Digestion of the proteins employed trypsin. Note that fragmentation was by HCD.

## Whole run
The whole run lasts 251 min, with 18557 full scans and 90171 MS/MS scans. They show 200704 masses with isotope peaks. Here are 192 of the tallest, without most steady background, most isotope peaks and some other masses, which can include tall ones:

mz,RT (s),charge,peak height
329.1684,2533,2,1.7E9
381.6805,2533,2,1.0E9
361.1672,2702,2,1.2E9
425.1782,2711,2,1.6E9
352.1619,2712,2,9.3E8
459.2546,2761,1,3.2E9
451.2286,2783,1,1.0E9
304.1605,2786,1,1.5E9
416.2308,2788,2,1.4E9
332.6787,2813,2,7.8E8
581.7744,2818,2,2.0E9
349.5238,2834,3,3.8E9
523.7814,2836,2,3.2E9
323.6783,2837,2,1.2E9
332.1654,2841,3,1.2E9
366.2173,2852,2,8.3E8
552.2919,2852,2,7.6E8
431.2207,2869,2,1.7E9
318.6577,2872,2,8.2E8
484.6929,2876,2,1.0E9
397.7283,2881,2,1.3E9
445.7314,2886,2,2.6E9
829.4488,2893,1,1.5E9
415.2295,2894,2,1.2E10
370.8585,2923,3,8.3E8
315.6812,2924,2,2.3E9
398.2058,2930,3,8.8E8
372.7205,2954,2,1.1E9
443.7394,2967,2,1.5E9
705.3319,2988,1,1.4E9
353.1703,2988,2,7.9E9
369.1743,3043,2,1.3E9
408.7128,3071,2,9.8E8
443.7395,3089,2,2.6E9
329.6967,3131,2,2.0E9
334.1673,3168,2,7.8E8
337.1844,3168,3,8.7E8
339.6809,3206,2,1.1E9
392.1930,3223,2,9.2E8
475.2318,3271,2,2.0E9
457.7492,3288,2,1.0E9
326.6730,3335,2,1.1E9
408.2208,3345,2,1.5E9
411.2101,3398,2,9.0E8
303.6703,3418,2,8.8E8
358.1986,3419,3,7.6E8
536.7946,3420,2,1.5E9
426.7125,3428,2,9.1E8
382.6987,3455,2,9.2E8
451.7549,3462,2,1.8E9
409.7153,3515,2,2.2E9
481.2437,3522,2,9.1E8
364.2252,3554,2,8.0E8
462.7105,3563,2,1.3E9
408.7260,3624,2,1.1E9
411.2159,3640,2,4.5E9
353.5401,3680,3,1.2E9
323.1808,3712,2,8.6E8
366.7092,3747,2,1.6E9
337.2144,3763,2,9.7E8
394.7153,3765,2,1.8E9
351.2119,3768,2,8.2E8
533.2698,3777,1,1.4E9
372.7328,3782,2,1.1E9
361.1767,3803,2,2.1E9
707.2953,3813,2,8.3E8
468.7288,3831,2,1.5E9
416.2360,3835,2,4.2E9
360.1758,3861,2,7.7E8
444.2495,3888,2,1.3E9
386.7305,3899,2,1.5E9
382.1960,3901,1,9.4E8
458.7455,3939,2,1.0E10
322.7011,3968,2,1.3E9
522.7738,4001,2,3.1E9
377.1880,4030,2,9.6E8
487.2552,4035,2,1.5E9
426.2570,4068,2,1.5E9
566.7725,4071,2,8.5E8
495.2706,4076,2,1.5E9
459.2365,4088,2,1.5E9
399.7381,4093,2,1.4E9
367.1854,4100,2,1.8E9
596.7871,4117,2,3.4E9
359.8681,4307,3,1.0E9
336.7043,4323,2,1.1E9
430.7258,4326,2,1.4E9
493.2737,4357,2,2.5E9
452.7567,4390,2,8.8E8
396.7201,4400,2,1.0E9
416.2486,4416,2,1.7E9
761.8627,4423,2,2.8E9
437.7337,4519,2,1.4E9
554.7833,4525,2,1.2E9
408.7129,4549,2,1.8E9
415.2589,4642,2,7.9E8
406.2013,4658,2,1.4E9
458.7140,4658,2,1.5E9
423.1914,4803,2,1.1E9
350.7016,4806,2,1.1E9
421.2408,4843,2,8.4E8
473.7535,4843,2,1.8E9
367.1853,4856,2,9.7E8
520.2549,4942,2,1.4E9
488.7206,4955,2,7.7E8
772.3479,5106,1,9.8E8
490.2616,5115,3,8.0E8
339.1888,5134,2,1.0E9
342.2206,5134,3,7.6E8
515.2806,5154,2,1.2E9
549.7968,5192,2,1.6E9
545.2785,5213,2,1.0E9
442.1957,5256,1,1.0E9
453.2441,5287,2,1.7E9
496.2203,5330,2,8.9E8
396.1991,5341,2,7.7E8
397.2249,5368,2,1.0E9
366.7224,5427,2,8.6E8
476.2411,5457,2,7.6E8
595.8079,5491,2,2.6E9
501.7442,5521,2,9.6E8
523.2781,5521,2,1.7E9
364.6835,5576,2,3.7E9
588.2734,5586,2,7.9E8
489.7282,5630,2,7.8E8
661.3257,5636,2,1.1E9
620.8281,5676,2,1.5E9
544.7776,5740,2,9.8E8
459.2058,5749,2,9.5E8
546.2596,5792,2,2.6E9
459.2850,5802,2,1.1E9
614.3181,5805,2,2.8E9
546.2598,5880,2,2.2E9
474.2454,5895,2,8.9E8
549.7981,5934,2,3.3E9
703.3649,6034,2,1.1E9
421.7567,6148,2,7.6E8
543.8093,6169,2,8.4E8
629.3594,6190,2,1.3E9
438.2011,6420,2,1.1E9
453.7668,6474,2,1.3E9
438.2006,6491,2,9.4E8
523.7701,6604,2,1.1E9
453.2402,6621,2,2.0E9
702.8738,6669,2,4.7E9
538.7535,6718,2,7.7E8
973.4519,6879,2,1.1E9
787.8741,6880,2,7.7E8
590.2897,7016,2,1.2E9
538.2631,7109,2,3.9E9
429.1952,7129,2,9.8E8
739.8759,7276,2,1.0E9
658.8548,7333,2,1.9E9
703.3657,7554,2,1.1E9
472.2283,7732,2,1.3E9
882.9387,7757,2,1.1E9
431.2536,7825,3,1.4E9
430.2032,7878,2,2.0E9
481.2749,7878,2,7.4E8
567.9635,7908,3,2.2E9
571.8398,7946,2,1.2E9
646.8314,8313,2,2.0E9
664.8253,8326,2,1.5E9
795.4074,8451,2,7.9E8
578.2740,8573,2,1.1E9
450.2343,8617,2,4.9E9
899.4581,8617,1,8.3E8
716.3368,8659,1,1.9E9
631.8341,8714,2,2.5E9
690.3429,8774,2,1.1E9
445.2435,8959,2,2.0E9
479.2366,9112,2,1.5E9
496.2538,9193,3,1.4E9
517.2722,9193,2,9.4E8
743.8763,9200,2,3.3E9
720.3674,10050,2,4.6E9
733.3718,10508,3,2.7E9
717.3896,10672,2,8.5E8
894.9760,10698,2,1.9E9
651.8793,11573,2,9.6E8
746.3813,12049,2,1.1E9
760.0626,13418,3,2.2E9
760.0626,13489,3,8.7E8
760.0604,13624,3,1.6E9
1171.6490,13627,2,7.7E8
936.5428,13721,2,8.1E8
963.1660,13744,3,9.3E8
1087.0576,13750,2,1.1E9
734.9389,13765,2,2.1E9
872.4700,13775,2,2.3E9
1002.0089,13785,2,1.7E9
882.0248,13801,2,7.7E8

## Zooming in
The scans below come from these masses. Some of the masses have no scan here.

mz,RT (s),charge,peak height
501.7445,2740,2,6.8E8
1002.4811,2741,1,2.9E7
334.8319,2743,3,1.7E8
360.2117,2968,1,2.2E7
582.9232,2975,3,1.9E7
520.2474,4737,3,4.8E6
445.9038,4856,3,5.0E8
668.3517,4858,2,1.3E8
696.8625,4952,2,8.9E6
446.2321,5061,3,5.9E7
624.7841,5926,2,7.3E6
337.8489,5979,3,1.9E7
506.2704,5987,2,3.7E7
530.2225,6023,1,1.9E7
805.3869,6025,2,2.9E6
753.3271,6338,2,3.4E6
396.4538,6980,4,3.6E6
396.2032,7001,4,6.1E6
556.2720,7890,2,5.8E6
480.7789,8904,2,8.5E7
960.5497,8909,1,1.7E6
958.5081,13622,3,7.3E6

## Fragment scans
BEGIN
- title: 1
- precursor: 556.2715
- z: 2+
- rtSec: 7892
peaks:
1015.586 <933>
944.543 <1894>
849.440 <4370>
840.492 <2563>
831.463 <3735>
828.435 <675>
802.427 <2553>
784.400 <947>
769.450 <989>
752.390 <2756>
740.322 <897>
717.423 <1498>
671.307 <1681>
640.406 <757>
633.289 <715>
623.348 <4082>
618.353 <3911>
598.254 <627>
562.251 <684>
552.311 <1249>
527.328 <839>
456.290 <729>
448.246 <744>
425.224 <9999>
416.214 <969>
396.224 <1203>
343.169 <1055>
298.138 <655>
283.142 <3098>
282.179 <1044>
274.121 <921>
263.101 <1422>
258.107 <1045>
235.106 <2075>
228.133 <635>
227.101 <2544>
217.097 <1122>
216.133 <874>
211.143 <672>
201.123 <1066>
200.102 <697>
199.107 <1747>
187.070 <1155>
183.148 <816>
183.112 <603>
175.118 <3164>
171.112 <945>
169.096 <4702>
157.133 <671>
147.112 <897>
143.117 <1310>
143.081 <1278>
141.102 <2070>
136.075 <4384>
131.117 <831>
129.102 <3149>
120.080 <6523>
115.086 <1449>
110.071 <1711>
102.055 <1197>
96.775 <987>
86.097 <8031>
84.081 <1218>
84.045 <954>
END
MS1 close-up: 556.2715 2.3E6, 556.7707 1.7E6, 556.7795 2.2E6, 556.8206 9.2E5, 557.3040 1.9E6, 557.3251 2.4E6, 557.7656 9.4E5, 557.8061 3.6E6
Assigned peaks: 84.045 imm E-H2O, 86.097 imm L/I, 102.055 imm E, 120.080 imm F, 136.075 imm Y, 175.118 y1, 199.107 int PE-CO, 227.101 int PE, 235.106 a2, 263.101 b2, 298.138 int PEA, 425.224 y7++, 552.311 y4, 562.251 int PEATY, 623.348 y5, 752.390 y6, 849.440 y7
Rank 1: FDPEATYIR 0.85

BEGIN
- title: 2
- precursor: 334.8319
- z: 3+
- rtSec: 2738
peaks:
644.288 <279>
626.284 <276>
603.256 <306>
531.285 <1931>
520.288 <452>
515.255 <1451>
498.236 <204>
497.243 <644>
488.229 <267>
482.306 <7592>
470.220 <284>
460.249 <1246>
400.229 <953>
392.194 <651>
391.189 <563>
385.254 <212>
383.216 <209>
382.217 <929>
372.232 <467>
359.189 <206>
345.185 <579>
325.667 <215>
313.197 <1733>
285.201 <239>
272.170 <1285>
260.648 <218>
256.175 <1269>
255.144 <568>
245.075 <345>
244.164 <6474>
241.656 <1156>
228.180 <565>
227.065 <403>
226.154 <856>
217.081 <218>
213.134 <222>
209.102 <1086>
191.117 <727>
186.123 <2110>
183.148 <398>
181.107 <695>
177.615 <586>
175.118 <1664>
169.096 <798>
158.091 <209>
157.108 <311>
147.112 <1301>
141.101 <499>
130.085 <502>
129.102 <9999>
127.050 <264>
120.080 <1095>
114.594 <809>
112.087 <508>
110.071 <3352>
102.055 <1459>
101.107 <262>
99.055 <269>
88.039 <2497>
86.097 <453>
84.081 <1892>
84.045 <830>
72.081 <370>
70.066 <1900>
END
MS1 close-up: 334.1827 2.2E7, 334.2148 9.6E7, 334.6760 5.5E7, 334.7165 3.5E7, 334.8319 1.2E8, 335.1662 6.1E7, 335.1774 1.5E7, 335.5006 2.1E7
Assigned peaks: 70.066 imm P, 72.081 imm V, 84.045 imm E-H2O, 84.081 imm K-NH3, 88.039 imm D, 101.107 imm K, 102.055 imm E, 112.087 imm R-NH3, 120.080 b2-NH3++, 129.102 y1-H2O, 130.085 y1-NH3, 147.112 y1, 226.154 y2-H2O, 228.180 a2, 244.164 y2, 256.175 b2, 285.201 a3, 313.197 b3, 359.189 y3, 372.232 a4, 382.217 b4-H2O, 400.229 b4, 470.220 y4-H2O, 488.229 y4, 497.243 b5-H2O, 515.255 b5, 603.256 y5, 626.284 b6-H2O, 644.288 b6
Rank 1: RVGSDEDPK 0.99

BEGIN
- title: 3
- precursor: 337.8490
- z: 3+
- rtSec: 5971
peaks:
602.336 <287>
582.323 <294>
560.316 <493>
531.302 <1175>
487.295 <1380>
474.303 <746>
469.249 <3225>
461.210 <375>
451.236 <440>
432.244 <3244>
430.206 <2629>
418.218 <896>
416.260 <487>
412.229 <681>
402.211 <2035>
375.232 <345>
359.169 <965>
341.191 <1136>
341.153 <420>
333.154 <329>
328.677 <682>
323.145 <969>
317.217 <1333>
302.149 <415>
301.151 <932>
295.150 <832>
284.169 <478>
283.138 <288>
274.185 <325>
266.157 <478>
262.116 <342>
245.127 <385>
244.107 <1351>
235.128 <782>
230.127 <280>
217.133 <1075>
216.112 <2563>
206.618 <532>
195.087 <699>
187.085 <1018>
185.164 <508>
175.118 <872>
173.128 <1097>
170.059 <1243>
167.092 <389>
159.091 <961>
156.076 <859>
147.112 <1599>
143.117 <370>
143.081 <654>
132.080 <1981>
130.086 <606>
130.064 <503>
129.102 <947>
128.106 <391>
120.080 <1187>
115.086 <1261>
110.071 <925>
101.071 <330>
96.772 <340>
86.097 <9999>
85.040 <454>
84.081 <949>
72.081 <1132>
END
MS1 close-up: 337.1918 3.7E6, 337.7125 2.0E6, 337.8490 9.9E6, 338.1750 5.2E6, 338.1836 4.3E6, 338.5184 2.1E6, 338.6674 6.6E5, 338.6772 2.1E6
Assigned peaks: 84.081 imm K-NH3, 86.097 imm L/I, 110.071 imm H, 120.080 imm F, 129.102 y1-H2O, 130.086 y1-NH3, 147.112 y1, 206.618 y4++, 217.133 a2, 235.128 y5++, 245.127 b2, 262.116 int FGG, 266.157 y2-H2O, 284.169 y2, 302.149 b3, 323.145 int GAGH, 333.154 int FGGA, 341.191 y3, 359.169 b4, 402.211 a5, 412.229 y4, 430.206 b5, 469.249 y5
Rank 1: PFGGALGAGHK 0.99

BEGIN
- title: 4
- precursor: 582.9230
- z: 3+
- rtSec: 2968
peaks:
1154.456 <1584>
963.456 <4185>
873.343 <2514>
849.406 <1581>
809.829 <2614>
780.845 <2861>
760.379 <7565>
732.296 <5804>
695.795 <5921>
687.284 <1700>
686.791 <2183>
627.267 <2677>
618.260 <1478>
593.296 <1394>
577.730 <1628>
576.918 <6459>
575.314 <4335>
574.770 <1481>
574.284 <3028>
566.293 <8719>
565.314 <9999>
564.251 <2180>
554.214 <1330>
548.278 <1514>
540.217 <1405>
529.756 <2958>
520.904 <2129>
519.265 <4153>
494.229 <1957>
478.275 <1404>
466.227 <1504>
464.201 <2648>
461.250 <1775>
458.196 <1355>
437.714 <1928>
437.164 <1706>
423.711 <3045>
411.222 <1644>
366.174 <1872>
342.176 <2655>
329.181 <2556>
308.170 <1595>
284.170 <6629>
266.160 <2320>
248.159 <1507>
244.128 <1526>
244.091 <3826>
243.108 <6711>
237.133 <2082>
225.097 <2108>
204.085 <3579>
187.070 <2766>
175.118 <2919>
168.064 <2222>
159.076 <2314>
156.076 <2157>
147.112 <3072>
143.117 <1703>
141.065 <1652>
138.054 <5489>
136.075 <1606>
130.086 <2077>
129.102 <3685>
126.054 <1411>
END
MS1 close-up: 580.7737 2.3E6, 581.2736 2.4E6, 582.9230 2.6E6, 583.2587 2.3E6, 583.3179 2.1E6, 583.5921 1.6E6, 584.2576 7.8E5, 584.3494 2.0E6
Assigned peaks: 129.102 y1-H2O, 130.086 y1-NH3, 147.112 y1, 159.076 a2, 187.070 b2, 244.091 b3, 244.128 int VSG, 266.160 y2-H2O, 284.170 y2, 308.170 int GIH, 437.714 b9++, 466.227 b10++, 494.229 b5, 520.904 y14+++, 576.918 prec-H2O+++, 577.730 y10++, 593.296 b6, 618.260 y11-H2O++, 627.267 y11++, 686.791 y12-H2O++, 687.284 y12-NH3++, 695.795 y12++, 732.296 b14++, 780.845 y14++, 873.343 y7, 1154.456 y10
Rank 1: GEGIHVSGHGC(+57.02)QEDHK 0.99

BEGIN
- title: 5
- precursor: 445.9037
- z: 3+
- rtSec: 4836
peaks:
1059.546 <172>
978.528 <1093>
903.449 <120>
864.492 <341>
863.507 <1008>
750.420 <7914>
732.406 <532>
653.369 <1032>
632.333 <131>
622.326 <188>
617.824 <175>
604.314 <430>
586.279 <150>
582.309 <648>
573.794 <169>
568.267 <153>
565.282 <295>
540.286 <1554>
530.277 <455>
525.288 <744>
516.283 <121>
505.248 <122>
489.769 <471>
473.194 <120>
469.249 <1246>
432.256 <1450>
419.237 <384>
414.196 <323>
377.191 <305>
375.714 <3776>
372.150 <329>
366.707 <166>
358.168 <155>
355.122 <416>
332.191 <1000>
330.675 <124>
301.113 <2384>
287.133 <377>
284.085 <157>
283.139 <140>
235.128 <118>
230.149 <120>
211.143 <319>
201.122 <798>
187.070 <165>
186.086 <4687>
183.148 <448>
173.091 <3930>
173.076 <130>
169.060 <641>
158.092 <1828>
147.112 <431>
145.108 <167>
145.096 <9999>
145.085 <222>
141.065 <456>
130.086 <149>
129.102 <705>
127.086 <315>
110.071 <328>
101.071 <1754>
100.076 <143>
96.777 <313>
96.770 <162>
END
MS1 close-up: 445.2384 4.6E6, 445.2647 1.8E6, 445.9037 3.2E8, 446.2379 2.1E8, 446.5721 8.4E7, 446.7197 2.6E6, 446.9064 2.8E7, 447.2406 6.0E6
Assigned peaks: 101.071 imm Q, 110.071 imm H, 129.102 y1-H2O, 130.086 y1-NH3, 145.096 a2, 147.112 y1, 158.092 int AN-CO, 173.091 b2, 183.148 int LP-CO, 186.086 int AN, 187.070 int AD, 211.143 int LP, 235.128 y4++, 287.133 b3, 301.113 int NAD, 332.191 y3, 358.168 b4, 372.150 int ANAD, 375.714 y7++, 414.196 int NADL, 419.237 int PLAH, 432.256 y8++, 469.249 y4, 473.194 b5, 489.769 y9++, 516.283 y10-H2O++, 525.288 y10++, 540.286 y5, 568.267 b6-H2O, 573.794 y11-NH3++, 582.309 y11++, 586.279 b6, 604.314 int PLAHGQ, 617.824 y12++, 653.369 y6, 750.420 y7, 863.507 y8, 978.528 y9
Rank 1: TANADLPLAHGQK 0.99

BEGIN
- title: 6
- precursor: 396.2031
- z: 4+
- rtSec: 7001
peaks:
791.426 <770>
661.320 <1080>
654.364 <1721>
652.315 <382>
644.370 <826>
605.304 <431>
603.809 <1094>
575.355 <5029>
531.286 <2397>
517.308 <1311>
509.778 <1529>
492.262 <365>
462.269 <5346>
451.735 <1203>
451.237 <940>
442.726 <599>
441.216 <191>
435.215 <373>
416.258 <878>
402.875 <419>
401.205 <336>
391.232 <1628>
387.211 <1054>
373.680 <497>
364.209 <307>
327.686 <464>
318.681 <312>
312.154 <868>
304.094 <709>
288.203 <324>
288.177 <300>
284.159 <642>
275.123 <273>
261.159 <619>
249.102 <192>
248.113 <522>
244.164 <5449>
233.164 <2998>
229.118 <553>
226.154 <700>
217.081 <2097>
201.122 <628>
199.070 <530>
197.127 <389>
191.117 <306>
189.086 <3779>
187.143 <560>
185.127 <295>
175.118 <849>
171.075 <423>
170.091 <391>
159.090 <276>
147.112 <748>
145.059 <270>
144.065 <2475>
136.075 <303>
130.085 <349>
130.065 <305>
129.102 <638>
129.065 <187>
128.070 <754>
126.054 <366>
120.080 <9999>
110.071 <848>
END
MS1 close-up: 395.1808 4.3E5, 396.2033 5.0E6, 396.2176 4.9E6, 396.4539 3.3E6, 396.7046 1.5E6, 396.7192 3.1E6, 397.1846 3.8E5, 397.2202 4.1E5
Assigned peaks: 110.071 imm H, 120.080 imm F, 175.118 y1, 233.164 a2, 261.159 b2, 288.203 y2, 304.094 int DGM, 318.681 y6-H2O++, 327.686 y6++, 387.211 y7-H2O++, 402.875 y11+++, 416.258 y4, 441.216 y12+++, 451.237 y8-H2O++, 451.735 y8-NH3++, 509.778 y9++, 517.308 y5, 603.809 y11++, 652.315 y12-H2O++, 654.364 y6, 661.320 y12++, 791.426 y7
Rank 1: FIDGMVQHHTGALR 0.99

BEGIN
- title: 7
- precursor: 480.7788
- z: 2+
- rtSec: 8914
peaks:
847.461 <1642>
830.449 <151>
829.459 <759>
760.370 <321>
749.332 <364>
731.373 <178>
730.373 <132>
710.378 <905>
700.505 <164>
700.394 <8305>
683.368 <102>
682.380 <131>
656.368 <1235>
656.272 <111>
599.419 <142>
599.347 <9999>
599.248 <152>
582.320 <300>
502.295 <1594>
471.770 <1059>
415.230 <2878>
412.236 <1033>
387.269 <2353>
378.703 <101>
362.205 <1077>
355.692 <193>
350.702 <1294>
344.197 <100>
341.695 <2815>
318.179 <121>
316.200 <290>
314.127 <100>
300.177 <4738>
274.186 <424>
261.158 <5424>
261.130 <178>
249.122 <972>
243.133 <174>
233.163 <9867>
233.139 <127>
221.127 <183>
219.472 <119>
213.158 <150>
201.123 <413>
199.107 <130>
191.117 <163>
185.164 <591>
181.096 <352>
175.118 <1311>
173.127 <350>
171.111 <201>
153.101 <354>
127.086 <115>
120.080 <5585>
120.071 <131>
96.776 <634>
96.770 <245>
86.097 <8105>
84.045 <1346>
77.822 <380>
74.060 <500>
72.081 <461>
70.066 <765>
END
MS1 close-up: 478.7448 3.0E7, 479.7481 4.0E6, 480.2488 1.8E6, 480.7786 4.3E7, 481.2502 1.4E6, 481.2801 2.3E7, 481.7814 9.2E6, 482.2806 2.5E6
Assigned peaks: 70.066 imm P, 72.081 imm V, 74.060 imm T, 86.097 imm L/I, 120.080 imm F, 171.111 int TP-CO, 175.118 y1, 181.096 int TP-H2O, 185.164 int LV-CO, 199.107 int TP, 213.158 int LV, 221.127 int FT-CO, 233.163 a2, 249.122 int FT, 261.158 b2, 274.186 y2, 300.177 y5++, 341.695 y6-H2O++, 344.197 b3-H2O, 350.702 y6++, 362.205 b3, 387.269 y3, 415.230 y7-H2O++, 471.770 prec-H2O++, 502.295 y4, 582.320 y5-NH3, 599.347 y5, 682.380 y6-H2O, 683.368 y6-NH3, 700.394 y6, 829.459 y7-H2O, 847.461 y7
Rank 1: LFTPDLVR 0.99

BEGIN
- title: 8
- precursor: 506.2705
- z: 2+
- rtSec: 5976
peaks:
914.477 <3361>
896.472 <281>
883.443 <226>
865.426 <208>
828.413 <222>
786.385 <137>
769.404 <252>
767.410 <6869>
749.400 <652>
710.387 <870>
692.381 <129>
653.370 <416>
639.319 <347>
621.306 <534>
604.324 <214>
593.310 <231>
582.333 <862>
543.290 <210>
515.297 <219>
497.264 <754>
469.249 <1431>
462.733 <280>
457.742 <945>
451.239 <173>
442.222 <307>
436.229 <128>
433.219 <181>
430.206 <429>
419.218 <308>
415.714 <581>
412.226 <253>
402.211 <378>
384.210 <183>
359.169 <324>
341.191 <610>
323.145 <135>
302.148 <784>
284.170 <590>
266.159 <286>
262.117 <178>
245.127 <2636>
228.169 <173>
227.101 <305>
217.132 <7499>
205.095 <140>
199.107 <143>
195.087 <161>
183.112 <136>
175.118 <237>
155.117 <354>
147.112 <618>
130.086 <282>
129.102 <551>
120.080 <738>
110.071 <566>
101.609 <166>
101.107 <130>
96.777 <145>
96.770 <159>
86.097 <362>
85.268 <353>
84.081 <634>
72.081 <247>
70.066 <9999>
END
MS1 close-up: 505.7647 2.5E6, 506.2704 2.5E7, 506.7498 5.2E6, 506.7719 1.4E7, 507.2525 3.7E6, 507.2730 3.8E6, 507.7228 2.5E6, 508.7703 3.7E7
The same neutral mass as scan 3, at another charge and at about the same time. Shared peaks include scan 3's b3, b4, b5, y1, y2, y3, y4 and y5.
Assigned peaks: 70.066 imm P, 84.081 imm K-NH3, 86.097 imm L/I, 101.107 imm K, 110.071 imm H, 120.080 imm F, 129.102 y1-H2O, 130.086 y1-NH3, 147.112 y1, 195.087 int GH, 205.095 int FG, 217.132 a2, 245.127 b2, 262.117 int FGG, 266.159 y2-H2O, 284.170 y2, 302.148 b3, 323.145 int GAGH, 341.191 y3, 359.169 b4, 384.210 y9++, 402.211 a5, 412.226 y4, 430.206 b5, 433.219 b10++, 457.742 y10++, 469.249 y5, 497.264 prec-H2O++, 515.297 a6, 543.290 b6, 582.333 y6, 653.370 y7, 710.387 y8, 767.410 y9, 865.426 b10, 914.477 y10
Rank 1: PFGGALGAGHK 0.99

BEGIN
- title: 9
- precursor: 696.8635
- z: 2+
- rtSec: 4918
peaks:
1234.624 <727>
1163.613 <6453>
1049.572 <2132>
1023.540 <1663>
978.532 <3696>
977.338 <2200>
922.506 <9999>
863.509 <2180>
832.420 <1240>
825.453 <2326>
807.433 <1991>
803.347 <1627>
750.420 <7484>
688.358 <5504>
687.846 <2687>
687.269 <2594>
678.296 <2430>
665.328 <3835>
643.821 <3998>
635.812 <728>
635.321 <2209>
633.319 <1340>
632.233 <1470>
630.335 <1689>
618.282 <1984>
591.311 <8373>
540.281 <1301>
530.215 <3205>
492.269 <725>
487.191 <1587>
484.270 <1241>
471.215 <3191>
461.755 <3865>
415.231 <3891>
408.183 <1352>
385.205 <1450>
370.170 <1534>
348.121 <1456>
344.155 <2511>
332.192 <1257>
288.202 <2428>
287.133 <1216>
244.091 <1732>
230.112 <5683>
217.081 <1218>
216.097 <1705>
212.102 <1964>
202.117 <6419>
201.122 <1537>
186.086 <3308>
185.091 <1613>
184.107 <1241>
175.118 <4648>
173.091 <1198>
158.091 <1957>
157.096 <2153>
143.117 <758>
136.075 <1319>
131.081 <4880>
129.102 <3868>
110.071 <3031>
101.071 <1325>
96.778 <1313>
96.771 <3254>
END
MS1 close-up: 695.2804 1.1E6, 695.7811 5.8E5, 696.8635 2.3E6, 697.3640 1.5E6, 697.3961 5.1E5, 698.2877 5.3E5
Compared with scan 5, the neutral mass is about 57.02 Da heavier. Shared peaks include scan 5's y3, y5, y7, y8 and y9. Shifted by that mass: that scan's b2 to 230.112, b3 to 344.155, b5 to 530.215.
Assigned peaks: 101.071 imm Q, 110.071 imm H, 129.102 y1-H2O, 131.081 a1, 202.117 a2, 212.102 b2-H2O, 230.112 b2, 332.192 y3, 344.155 b3, 530.215 b5, 540.281 y5, 687.846 prec-H2O++, 688.358 prec-NH3++, 750.420 y7, 863.509 y8, 978.532 y9, 1049.572 y10, 1163.613 y11
Rank 1: (+57.02)-TANADLPLAHGQK 0.50

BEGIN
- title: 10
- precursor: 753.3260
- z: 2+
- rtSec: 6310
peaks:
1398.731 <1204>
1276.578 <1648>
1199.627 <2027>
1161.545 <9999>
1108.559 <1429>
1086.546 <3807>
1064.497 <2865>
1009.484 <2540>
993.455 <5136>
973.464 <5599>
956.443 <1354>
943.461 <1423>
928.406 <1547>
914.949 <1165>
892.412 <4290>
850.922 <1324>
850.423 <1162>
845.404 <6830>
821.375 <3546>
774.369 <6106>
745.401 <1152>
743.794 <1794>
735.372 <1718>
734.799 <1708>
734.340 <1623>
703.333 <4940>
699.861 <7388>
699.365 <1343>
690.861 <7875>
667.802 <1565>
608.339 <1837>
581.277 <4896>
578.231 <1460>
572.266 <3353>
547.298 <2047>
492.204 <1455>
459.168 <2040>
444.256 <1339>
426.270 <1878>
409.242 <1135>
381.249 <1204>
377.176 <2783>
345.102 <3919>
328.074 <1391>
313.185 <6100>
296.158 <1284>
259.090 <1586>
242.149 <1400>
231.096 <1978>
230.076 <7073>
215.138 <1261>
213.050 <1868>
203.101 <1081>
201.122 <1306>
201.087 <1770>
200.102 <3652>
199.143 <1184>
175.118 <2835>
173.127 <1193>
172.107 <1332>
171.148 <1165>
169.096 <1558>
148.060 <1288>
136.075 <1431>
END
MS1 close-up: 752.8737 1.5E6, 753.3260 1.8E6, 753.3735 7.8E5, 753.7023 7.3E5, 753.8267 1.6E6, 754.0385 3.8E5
Assigned peaks: 148.060 y1, 201.087 y2-H2O, 213.050 b2-NH3, 230.076 b2, 328.074 b3-NH3, 345.102 b3, 572.266 y11-H2O++, 581.277 y11++, 734.340 y6, 821.375 y7, 892.412 y8, 928.406 b9, 993.455 y9, 1064.497 y10, 1161.545 y11, 1276.578 y12
Rank 1: NDDPATASRPFDAE 0.99

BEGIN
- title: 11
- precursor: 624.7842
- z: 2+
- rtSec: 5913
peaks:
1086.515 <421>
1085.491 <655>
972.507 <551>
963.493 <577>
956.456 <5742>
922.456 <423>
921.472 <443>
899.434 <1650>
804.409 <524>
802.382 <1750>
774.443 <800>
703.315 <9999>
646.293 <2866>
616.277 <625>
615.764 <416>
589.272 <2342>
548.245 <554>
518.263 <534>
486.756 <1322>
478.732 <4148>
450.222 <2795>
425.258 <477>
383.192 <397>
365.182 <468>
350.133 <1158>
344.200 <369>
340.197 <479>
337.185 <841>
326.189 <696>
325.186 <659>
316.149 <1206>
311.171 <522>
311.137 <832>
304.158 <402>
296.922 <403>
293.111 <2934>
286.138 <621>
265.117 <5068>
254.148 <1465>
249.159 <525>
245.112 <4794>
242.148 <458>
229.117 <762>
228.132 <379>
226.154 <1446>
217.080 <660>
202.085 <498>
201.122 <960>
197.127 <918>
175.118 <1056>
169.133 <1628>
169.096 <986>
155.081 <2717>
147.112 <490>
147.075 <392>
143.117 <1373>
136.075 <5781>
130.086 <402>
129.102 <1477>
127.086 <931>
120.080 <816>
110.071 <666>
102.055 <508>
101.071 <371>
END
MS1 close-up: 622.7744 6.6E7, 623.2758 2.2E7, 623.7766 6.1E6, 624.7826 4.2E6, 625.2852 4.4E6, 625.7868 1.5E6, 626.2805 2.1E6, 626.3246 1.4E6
Assigned peaks: 102.055 imm E, 127.086 int GP-CO, 136.075 imm Y, 155.081 int GP, 169.133 int PV-CO, 197.127 int PV, 254.148 int GPV, 265.117 a2, 293.111 b2, 304.158 y2, 311.171 int GPVG, 350.133 b3, 383.192 int EGPV, 450.222 y9++, 478.732 y10++, 589.272 y5, 646.293 y6, 703.315 y7, 802.382 y8, 899.434 y9, 956.456 y10, 1085.491 y11
Rank 1: YEGPVGGPGMRE 0.99

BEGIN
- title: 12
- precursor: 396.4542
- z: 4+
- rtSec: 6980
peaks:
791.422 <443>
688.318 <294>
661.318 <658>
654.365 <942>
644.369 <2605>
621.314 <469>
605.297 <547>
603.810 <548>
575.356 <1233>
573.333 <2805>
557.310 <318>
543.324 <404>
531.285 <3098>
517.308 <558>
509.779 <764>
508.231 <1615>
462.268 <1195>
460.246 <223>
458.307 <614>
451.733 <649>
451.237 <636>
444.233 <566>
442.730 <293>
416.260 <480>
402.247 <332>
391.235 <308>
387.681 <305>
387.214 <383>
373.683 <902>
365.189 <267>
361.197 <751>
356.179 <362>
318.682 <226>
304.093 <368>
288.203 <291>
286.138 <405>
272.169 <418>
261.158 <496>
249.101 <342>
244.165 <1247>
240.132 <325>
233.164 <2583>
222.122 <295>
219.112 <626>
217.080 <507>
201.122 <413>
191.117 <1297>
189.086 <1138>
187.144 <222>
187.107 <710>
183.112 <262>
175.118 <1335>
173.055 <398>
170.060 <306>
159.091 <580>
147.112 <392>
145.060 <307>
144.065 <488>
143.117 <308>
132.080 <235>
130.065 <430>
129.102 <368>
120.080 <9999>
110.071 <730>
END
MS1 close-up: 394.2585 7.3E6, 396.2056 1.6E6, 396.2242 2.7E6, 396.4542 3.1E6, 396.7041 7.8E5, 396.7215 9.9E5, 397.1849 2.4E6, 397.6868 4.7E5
Assigned peaks: 110.071 imm H, 120.080 imm F, 145.060 int DG-CO, 173.055 int DG, 175.118 y1, 233.164 a2, 261.158 b2, 286.138 int IDG, 288.203 y2, 304.093 int DGM, 318.682 y6-H2O++, 365.189 int VQH, 387.214 y7-H2O++, 416.260 y4, 451.237 y8-H2O++, 451.733 y8-NH3++, 460.246 y8++, 509.779 y9++, 517.308 y5, 603.810 y11++, 654.365 y6, 661.318 y12++, 791.422 y7
Rank 1: FIDGMVQHHTGALR with an M+1 precursor 0.99

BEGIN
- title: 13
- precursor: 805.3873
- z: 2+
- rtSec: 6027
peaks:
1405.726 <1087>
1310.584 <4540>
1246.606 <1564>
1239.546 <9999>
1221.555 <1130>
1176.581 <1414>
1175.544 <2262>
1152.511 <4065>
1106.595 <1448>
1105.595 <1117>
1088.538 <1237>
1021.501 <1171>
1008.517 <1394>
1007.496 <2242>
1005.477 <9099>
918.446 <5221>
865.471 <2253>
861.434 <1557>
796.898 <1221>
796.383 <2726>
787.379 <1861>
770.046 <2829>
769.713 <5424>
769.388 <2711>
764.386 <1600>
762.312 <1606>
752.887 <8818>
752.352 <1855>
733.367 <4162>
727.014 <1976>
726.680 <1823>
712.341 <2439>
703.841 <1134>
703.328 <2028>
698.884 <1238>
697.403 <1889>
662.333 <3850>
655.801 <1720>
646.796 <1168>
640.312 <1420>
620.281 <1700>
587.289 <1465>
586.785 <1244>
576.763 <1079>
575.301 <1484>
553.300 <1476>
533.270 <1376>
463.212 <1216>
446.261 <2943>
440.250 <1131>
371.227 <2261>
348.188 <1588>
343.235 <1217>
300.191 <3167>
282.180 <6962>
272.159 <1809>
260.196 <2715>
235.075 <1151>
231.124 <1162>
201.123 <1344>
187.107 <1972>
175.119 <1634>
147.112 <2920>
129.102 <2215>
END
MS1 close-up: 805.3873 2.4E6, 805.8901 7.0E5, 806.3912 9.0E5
Assigned peaks: 129.102 y1-H2O, 147.112 y1, 187.107 b2, 201.123 int SL, 235.075 int SM(+15.99), 260.196 y2, 272.159 int SLA, 282.180 b3-H2O, 300.191 b3, 343.235 a4, 371.227 b4, 440.250 b5-H2O, 446.261 y4, 575.301 y5, 576.763 y11++, 587.289 b6-H2O, 620.281 y12++, 646.796 y13-H2O++, 655.801 y13++, 662.333 y6, 703.328 y14-H2O++, 712.341 y14++, 733.367 y7, 796.383 prec-H2O++, 861.434 y8, 918.446 y9, 1005.477 y10, 1152.511 y11, 1175.544 y12-CH4SO, 1221.555 b13, 1239.546 y12, 1310.584 y13
Rank 1: VSLASM(+15.99)SGQASEGELK 0.99

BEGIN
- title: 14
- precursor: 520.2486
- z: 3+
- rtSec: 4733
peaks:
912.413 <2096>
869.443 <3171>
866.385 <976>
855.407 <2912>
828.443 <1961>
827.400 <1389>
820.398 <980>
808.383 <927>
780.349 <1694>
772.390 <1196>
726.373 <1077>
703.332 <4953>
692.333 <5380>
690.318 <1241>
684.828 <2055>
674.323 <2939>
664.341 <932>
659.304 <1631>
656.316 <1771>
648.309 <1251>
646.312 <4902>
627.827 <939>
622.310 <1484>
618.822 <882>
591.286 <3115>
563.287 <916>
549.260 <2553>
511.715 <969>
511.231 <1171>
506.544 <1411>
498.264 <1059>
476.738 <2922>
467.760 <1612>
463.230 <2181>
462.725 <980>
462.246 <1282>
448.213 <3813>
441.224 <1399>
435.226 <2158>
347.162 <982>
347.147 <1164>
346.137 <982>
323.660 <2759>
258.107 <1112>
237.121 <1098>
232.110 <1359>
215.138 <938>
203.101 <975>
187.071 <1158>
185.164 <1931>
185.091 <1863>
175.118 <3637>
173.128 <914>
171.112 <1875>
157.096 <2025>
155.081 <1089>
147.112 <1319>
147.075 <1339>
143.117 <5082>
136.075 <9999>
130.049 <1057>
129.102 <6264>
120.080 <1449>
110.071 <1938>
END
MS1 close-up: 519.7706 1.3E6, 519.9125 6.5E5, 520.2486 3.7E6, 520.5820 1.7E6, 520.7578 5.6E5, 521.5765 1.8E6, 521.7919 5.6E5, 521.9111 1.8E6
Assigned peaks: 136.075 imm Y, 155.081 int GP, 175.118 y1, 185.091 int TT-H2O, 203.101 int TT, 323.660 y6++, 347.162 y3, 448.213 y4, 462.246 b4, 549.260 y5, 563.287 a5, 591.286 b5, 646.312 y6, 664.341 a6, 674.323 b6-H2O, 692.333 b6, 703.332 y7, 912.413 b8
Rank 1: RAYAETYGPTTGDR with an M+1 precursor 0.99

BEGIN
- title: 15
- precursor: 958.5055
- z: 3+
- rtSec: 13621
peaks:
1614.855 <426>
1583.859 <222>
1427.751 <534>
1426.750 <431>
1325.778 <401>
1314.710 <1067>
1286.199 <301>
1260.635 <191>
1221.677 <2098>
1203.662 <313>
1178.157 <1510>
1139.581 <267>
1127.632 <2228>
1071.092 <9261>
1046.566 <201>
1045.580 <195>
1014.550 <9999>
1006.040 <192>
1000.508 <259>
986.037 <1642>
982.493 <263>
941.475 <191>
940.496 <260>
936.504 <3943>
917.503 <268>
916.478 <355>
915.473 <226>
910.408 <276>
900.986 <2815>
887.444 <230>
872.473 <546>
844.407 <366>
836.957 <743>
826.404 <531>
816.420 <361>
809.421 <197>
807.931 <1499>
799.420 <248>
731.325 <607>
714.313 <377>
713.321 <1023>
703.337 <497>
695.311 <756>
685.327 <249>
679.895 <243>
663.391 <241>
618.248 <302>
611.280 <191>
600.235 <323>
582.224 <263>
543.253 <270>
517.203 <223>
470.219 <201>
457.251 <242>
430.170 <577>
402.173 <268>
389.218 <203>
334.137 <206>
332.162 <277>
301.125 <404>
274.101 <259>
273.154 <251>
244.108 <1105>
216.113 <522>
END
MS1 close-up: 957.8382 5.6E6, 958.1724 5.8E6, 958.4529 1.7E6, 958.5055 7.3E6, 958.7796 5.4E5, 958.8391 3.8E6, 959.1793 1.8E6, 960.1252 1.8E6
Assigned peaks: 216.113 a2, 244.108 b2, 274.101 int GES, 301.125 b3, 389.218 int FQL, 402.173 a4, 430.170 b4, 517.203 b5, 600.235 b6-H2O, 618.248 b6, 679.895 y12++, 703.337 a7, 713.321 b7-H2O, 731.325 b7, 816.420 a8, 826.404 b8-H2O, 836.957 y15++, 844.407 b8, 872.473 y16++, 900.986 y17++, 917.503 y8, 936.504 y18++, 982.493 b10-H2O, 986.037 y19++, 1000.508 b10, 1006.040 y20-NH3++, 1014.550 y20++, 1071.092 y21++, 1127.632 y22++, 1178.157 y23++, 1221.677 y24++, 1286.199 y25++, 1314.710 y26++
Rank 1: GWGESTIIGVAGAGQEIATRPFQLVTGR with an M+2 precursor 0.99

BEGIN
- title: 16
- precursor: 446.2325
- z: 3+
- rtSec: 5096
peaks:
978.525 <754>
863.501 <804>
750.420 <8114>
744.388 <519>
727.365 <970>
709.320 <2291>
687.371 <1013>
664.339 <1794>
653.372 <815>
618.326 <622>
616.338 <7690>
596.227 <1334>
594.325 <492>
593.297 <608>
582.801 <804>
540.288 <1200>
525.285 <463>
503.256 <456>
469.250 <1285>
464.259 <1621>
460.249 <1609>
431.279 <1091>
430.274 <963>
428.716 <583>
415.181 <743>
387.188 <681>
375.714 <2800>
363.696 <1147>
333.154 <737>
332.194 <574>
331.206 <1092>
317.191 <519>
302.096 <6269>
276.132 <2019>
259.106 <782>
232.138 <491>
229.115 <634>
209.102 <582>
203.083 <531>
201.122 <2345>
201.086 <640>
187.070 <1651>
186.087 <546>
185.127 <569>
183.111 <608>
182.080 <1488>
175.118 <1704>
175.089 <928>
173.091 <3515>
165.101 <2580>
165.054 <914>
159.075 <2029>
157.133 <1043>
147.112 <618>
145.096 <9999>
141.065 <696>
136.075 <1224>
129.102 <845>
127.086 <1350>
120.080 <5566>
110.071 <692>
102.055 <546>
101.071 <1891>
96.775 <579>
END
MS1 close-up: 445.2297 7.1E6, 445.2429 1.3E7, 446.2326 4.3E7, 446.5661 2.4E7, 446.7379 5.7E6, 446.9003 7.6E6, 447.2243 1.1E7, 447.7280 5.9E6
Against scan 5, this peptide measures about 0.99 Da heavier. Shared peaks include scan 5's y4, y5, y6, y7, y7++, y8, y9 and y10++. Moved by the same mass, divided by the ion's charge: that scan's y11++ to 582.801, y12++ to 618.326.
Assigned peaks: 101.071 imm Q, 110.071 imm H, 129.102 y1-H2O, 145.096 a2, 147.112 y1, 173.091 b2, 302.096 int N(+0.98)AD, 332.194 y3, 375.714 y7++, 415.181 int N(+0.98)ADL, 469.250 y4, 503.256 b10++, 525.285 y10++, 540.288 y5, 582.801 y11++, 618.326 y12++, 653.372 y6, 750.420 y7, 863.501 y8, 978.525 y9
Rank 1: TAN(+0.98)ADLPLAHGQK 0.98

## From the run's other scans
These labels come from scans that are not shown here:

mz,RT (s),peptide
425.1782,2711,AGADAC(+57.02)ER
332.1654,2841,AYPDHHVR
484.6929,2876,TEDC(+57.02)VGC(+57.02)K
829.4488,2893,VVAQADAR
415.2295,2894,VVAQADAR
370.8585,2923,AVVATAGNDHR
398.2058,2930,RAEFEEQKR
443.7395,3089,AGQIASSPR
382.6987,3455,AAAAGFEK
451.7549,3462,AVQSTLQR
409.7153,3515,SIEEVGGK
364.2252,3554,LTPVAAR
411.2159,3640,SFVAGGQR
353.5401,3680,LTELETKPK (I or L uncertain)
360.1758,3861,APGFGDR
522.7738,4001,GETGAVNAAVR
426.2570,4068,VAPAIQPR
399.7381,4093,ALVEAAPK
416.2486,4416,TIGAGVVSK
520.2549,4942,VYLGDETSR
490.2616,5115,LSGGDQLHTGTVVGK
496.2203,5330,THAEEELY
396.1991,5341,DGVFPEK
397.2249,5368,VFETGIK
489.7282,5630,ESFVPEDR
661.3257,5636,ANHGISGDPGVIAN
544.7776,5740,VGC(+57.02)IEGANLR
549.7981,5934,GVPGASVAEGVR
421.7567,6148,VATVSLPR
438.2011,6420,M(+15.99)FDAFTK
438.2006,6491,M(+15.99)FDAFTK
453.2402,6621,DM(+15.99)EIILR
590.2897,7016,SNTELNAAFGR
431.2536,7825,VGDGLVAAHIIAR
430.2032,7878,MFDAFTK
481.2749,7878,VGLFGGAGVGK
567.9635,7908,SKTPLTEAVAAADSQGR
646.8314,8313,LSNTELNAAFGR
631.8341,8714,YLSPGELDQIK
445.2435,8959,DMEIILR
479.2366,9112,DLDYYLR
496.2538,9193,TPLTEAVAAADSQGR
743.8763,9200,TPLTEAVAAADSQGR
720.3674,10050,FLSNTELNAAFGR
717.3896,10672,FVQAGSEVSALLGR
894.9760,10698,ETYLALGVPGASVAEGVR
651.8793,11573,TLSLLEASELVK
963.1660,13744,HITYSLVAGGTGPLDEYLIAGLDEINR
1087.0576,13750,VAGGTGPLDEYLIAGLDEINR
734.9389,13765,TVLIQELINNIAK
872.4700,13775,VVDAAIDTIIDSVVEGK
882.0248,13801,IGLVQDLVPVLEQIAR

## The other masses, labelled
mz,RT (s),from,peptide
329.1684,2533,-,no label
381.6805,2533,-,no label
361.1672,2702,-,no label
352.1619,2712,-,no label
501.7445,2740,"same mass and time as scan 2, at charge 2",RVGSDEDPK
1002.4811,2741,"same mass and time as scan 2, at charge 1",RVGSDEDPK
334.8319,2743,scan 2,RVGSDEDPK
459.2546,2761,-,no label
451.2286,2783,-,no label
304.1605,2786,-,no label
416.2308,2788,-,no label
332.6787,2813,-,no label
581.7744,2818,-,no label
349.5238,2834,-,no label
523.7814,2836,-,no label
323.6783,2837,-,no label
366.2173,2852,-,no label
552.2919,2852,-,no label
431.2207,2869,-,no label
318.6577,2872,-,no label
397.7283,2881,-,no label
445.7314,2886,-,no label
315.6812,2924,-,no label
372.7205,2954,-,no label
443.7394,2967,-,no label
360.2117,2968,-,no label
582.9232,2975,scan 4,GEGIHVSGHGC(+57.02)QEDHK
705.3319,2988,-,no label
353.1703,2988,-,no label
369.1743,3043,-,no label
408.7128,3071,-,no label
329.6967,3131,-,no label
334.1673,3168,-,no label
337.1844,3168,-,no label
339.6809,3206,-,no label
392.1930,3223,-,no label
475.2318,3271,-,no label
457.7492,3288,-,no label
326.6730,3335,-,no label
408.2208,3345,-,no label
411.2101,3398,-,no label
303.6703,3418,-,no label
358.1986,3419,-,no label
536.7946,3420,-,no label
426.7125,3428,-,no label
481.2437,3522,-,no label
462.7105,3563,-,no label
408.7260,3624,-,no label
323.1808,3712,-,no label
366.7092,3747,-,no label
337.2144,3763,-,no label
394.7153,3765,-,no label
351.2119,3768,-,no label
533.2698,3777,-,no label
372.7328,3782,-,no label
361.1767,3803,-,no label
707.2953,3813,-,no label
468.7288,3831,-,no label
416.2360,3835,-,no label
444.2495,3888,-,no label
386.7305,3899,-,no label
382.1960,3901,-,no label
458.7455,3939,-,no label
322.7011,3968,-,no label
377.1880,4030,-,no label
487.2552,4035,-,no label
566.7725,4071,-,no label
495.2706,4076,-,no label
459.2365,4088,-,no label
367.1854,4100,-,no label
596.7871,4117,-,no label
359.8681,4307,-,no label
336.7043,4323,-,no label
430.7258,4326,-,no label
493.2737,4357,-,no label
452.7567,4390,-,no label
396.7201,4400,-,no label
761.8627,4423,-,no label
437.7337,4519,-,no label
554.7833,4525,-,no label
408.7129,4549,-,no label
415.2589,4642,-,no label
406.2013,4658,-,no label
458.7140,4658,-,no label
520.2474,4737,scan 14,RAYAETYGPTTGDR with an M+1 precursor
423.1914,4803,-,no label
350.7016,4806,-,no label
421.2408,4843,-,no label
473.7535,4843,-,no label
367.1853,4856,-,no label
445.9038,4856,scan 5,TANADLPLAHGQK
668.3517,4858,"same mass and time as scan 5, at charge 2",TANADLPLAHGQK
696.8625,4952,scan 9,(+57.02)-TANADLPLAHGQK (uncertain)
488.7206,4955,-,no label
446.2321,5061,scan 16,TAN(+0.98)ADLPLAHGQK
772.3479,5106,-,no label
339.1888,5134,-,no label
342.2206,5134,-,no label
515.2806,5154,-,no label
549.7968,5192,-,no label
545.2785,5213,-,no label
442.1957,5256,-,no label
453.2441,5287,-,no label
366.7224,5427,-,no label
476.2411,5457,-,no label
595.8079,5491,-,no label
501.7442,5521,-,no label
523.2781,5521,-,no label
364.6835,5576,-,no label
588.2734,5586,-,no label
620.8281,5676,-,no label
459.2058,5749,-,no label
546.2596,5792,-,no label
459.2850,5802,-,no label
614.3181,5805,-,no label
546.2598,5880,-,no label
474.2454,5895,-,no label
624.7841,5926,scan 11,YEGPVGGPGMRE
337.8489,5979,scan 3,PFGGALGAGHK
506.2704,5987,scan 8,PFGGALGAGHK
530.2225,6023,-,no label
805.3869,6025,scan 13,VSLASM(+15.99)SGQASEGELK
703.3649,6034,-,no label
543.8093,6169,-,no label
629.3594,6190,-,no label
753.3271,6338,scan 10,NDDPATASRPFDAE
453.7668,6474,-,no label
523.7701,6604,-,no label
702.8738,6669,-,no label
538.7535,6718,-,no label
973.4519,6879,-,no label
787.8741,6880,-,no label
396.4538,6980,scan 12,FIDGMVQHHTGALR with an M+1 precursor
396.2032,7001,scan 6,FIDGMVQHHTGALR
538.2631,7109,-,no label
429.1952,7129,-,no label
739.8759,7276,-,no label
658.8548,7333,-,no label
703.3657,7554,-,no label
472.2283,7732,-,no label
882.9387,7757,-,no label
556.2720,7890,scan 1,FDPEATYIR
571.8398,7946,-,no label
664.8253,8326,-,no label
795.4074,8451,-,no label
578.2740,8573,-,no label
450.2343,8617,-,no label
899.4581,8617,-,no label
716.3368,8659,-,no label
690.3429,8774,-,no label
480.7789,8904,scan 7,LFTPDLVR
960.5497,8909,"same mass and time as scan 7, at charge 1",LFTPDLVR
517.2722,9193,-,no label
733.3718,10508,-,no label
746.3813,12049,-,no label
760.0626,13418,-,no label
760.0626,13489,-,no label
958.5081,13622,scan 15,GWGESTIIGVAGAGQEIATRPFQLVTGR with an M+2 precursor
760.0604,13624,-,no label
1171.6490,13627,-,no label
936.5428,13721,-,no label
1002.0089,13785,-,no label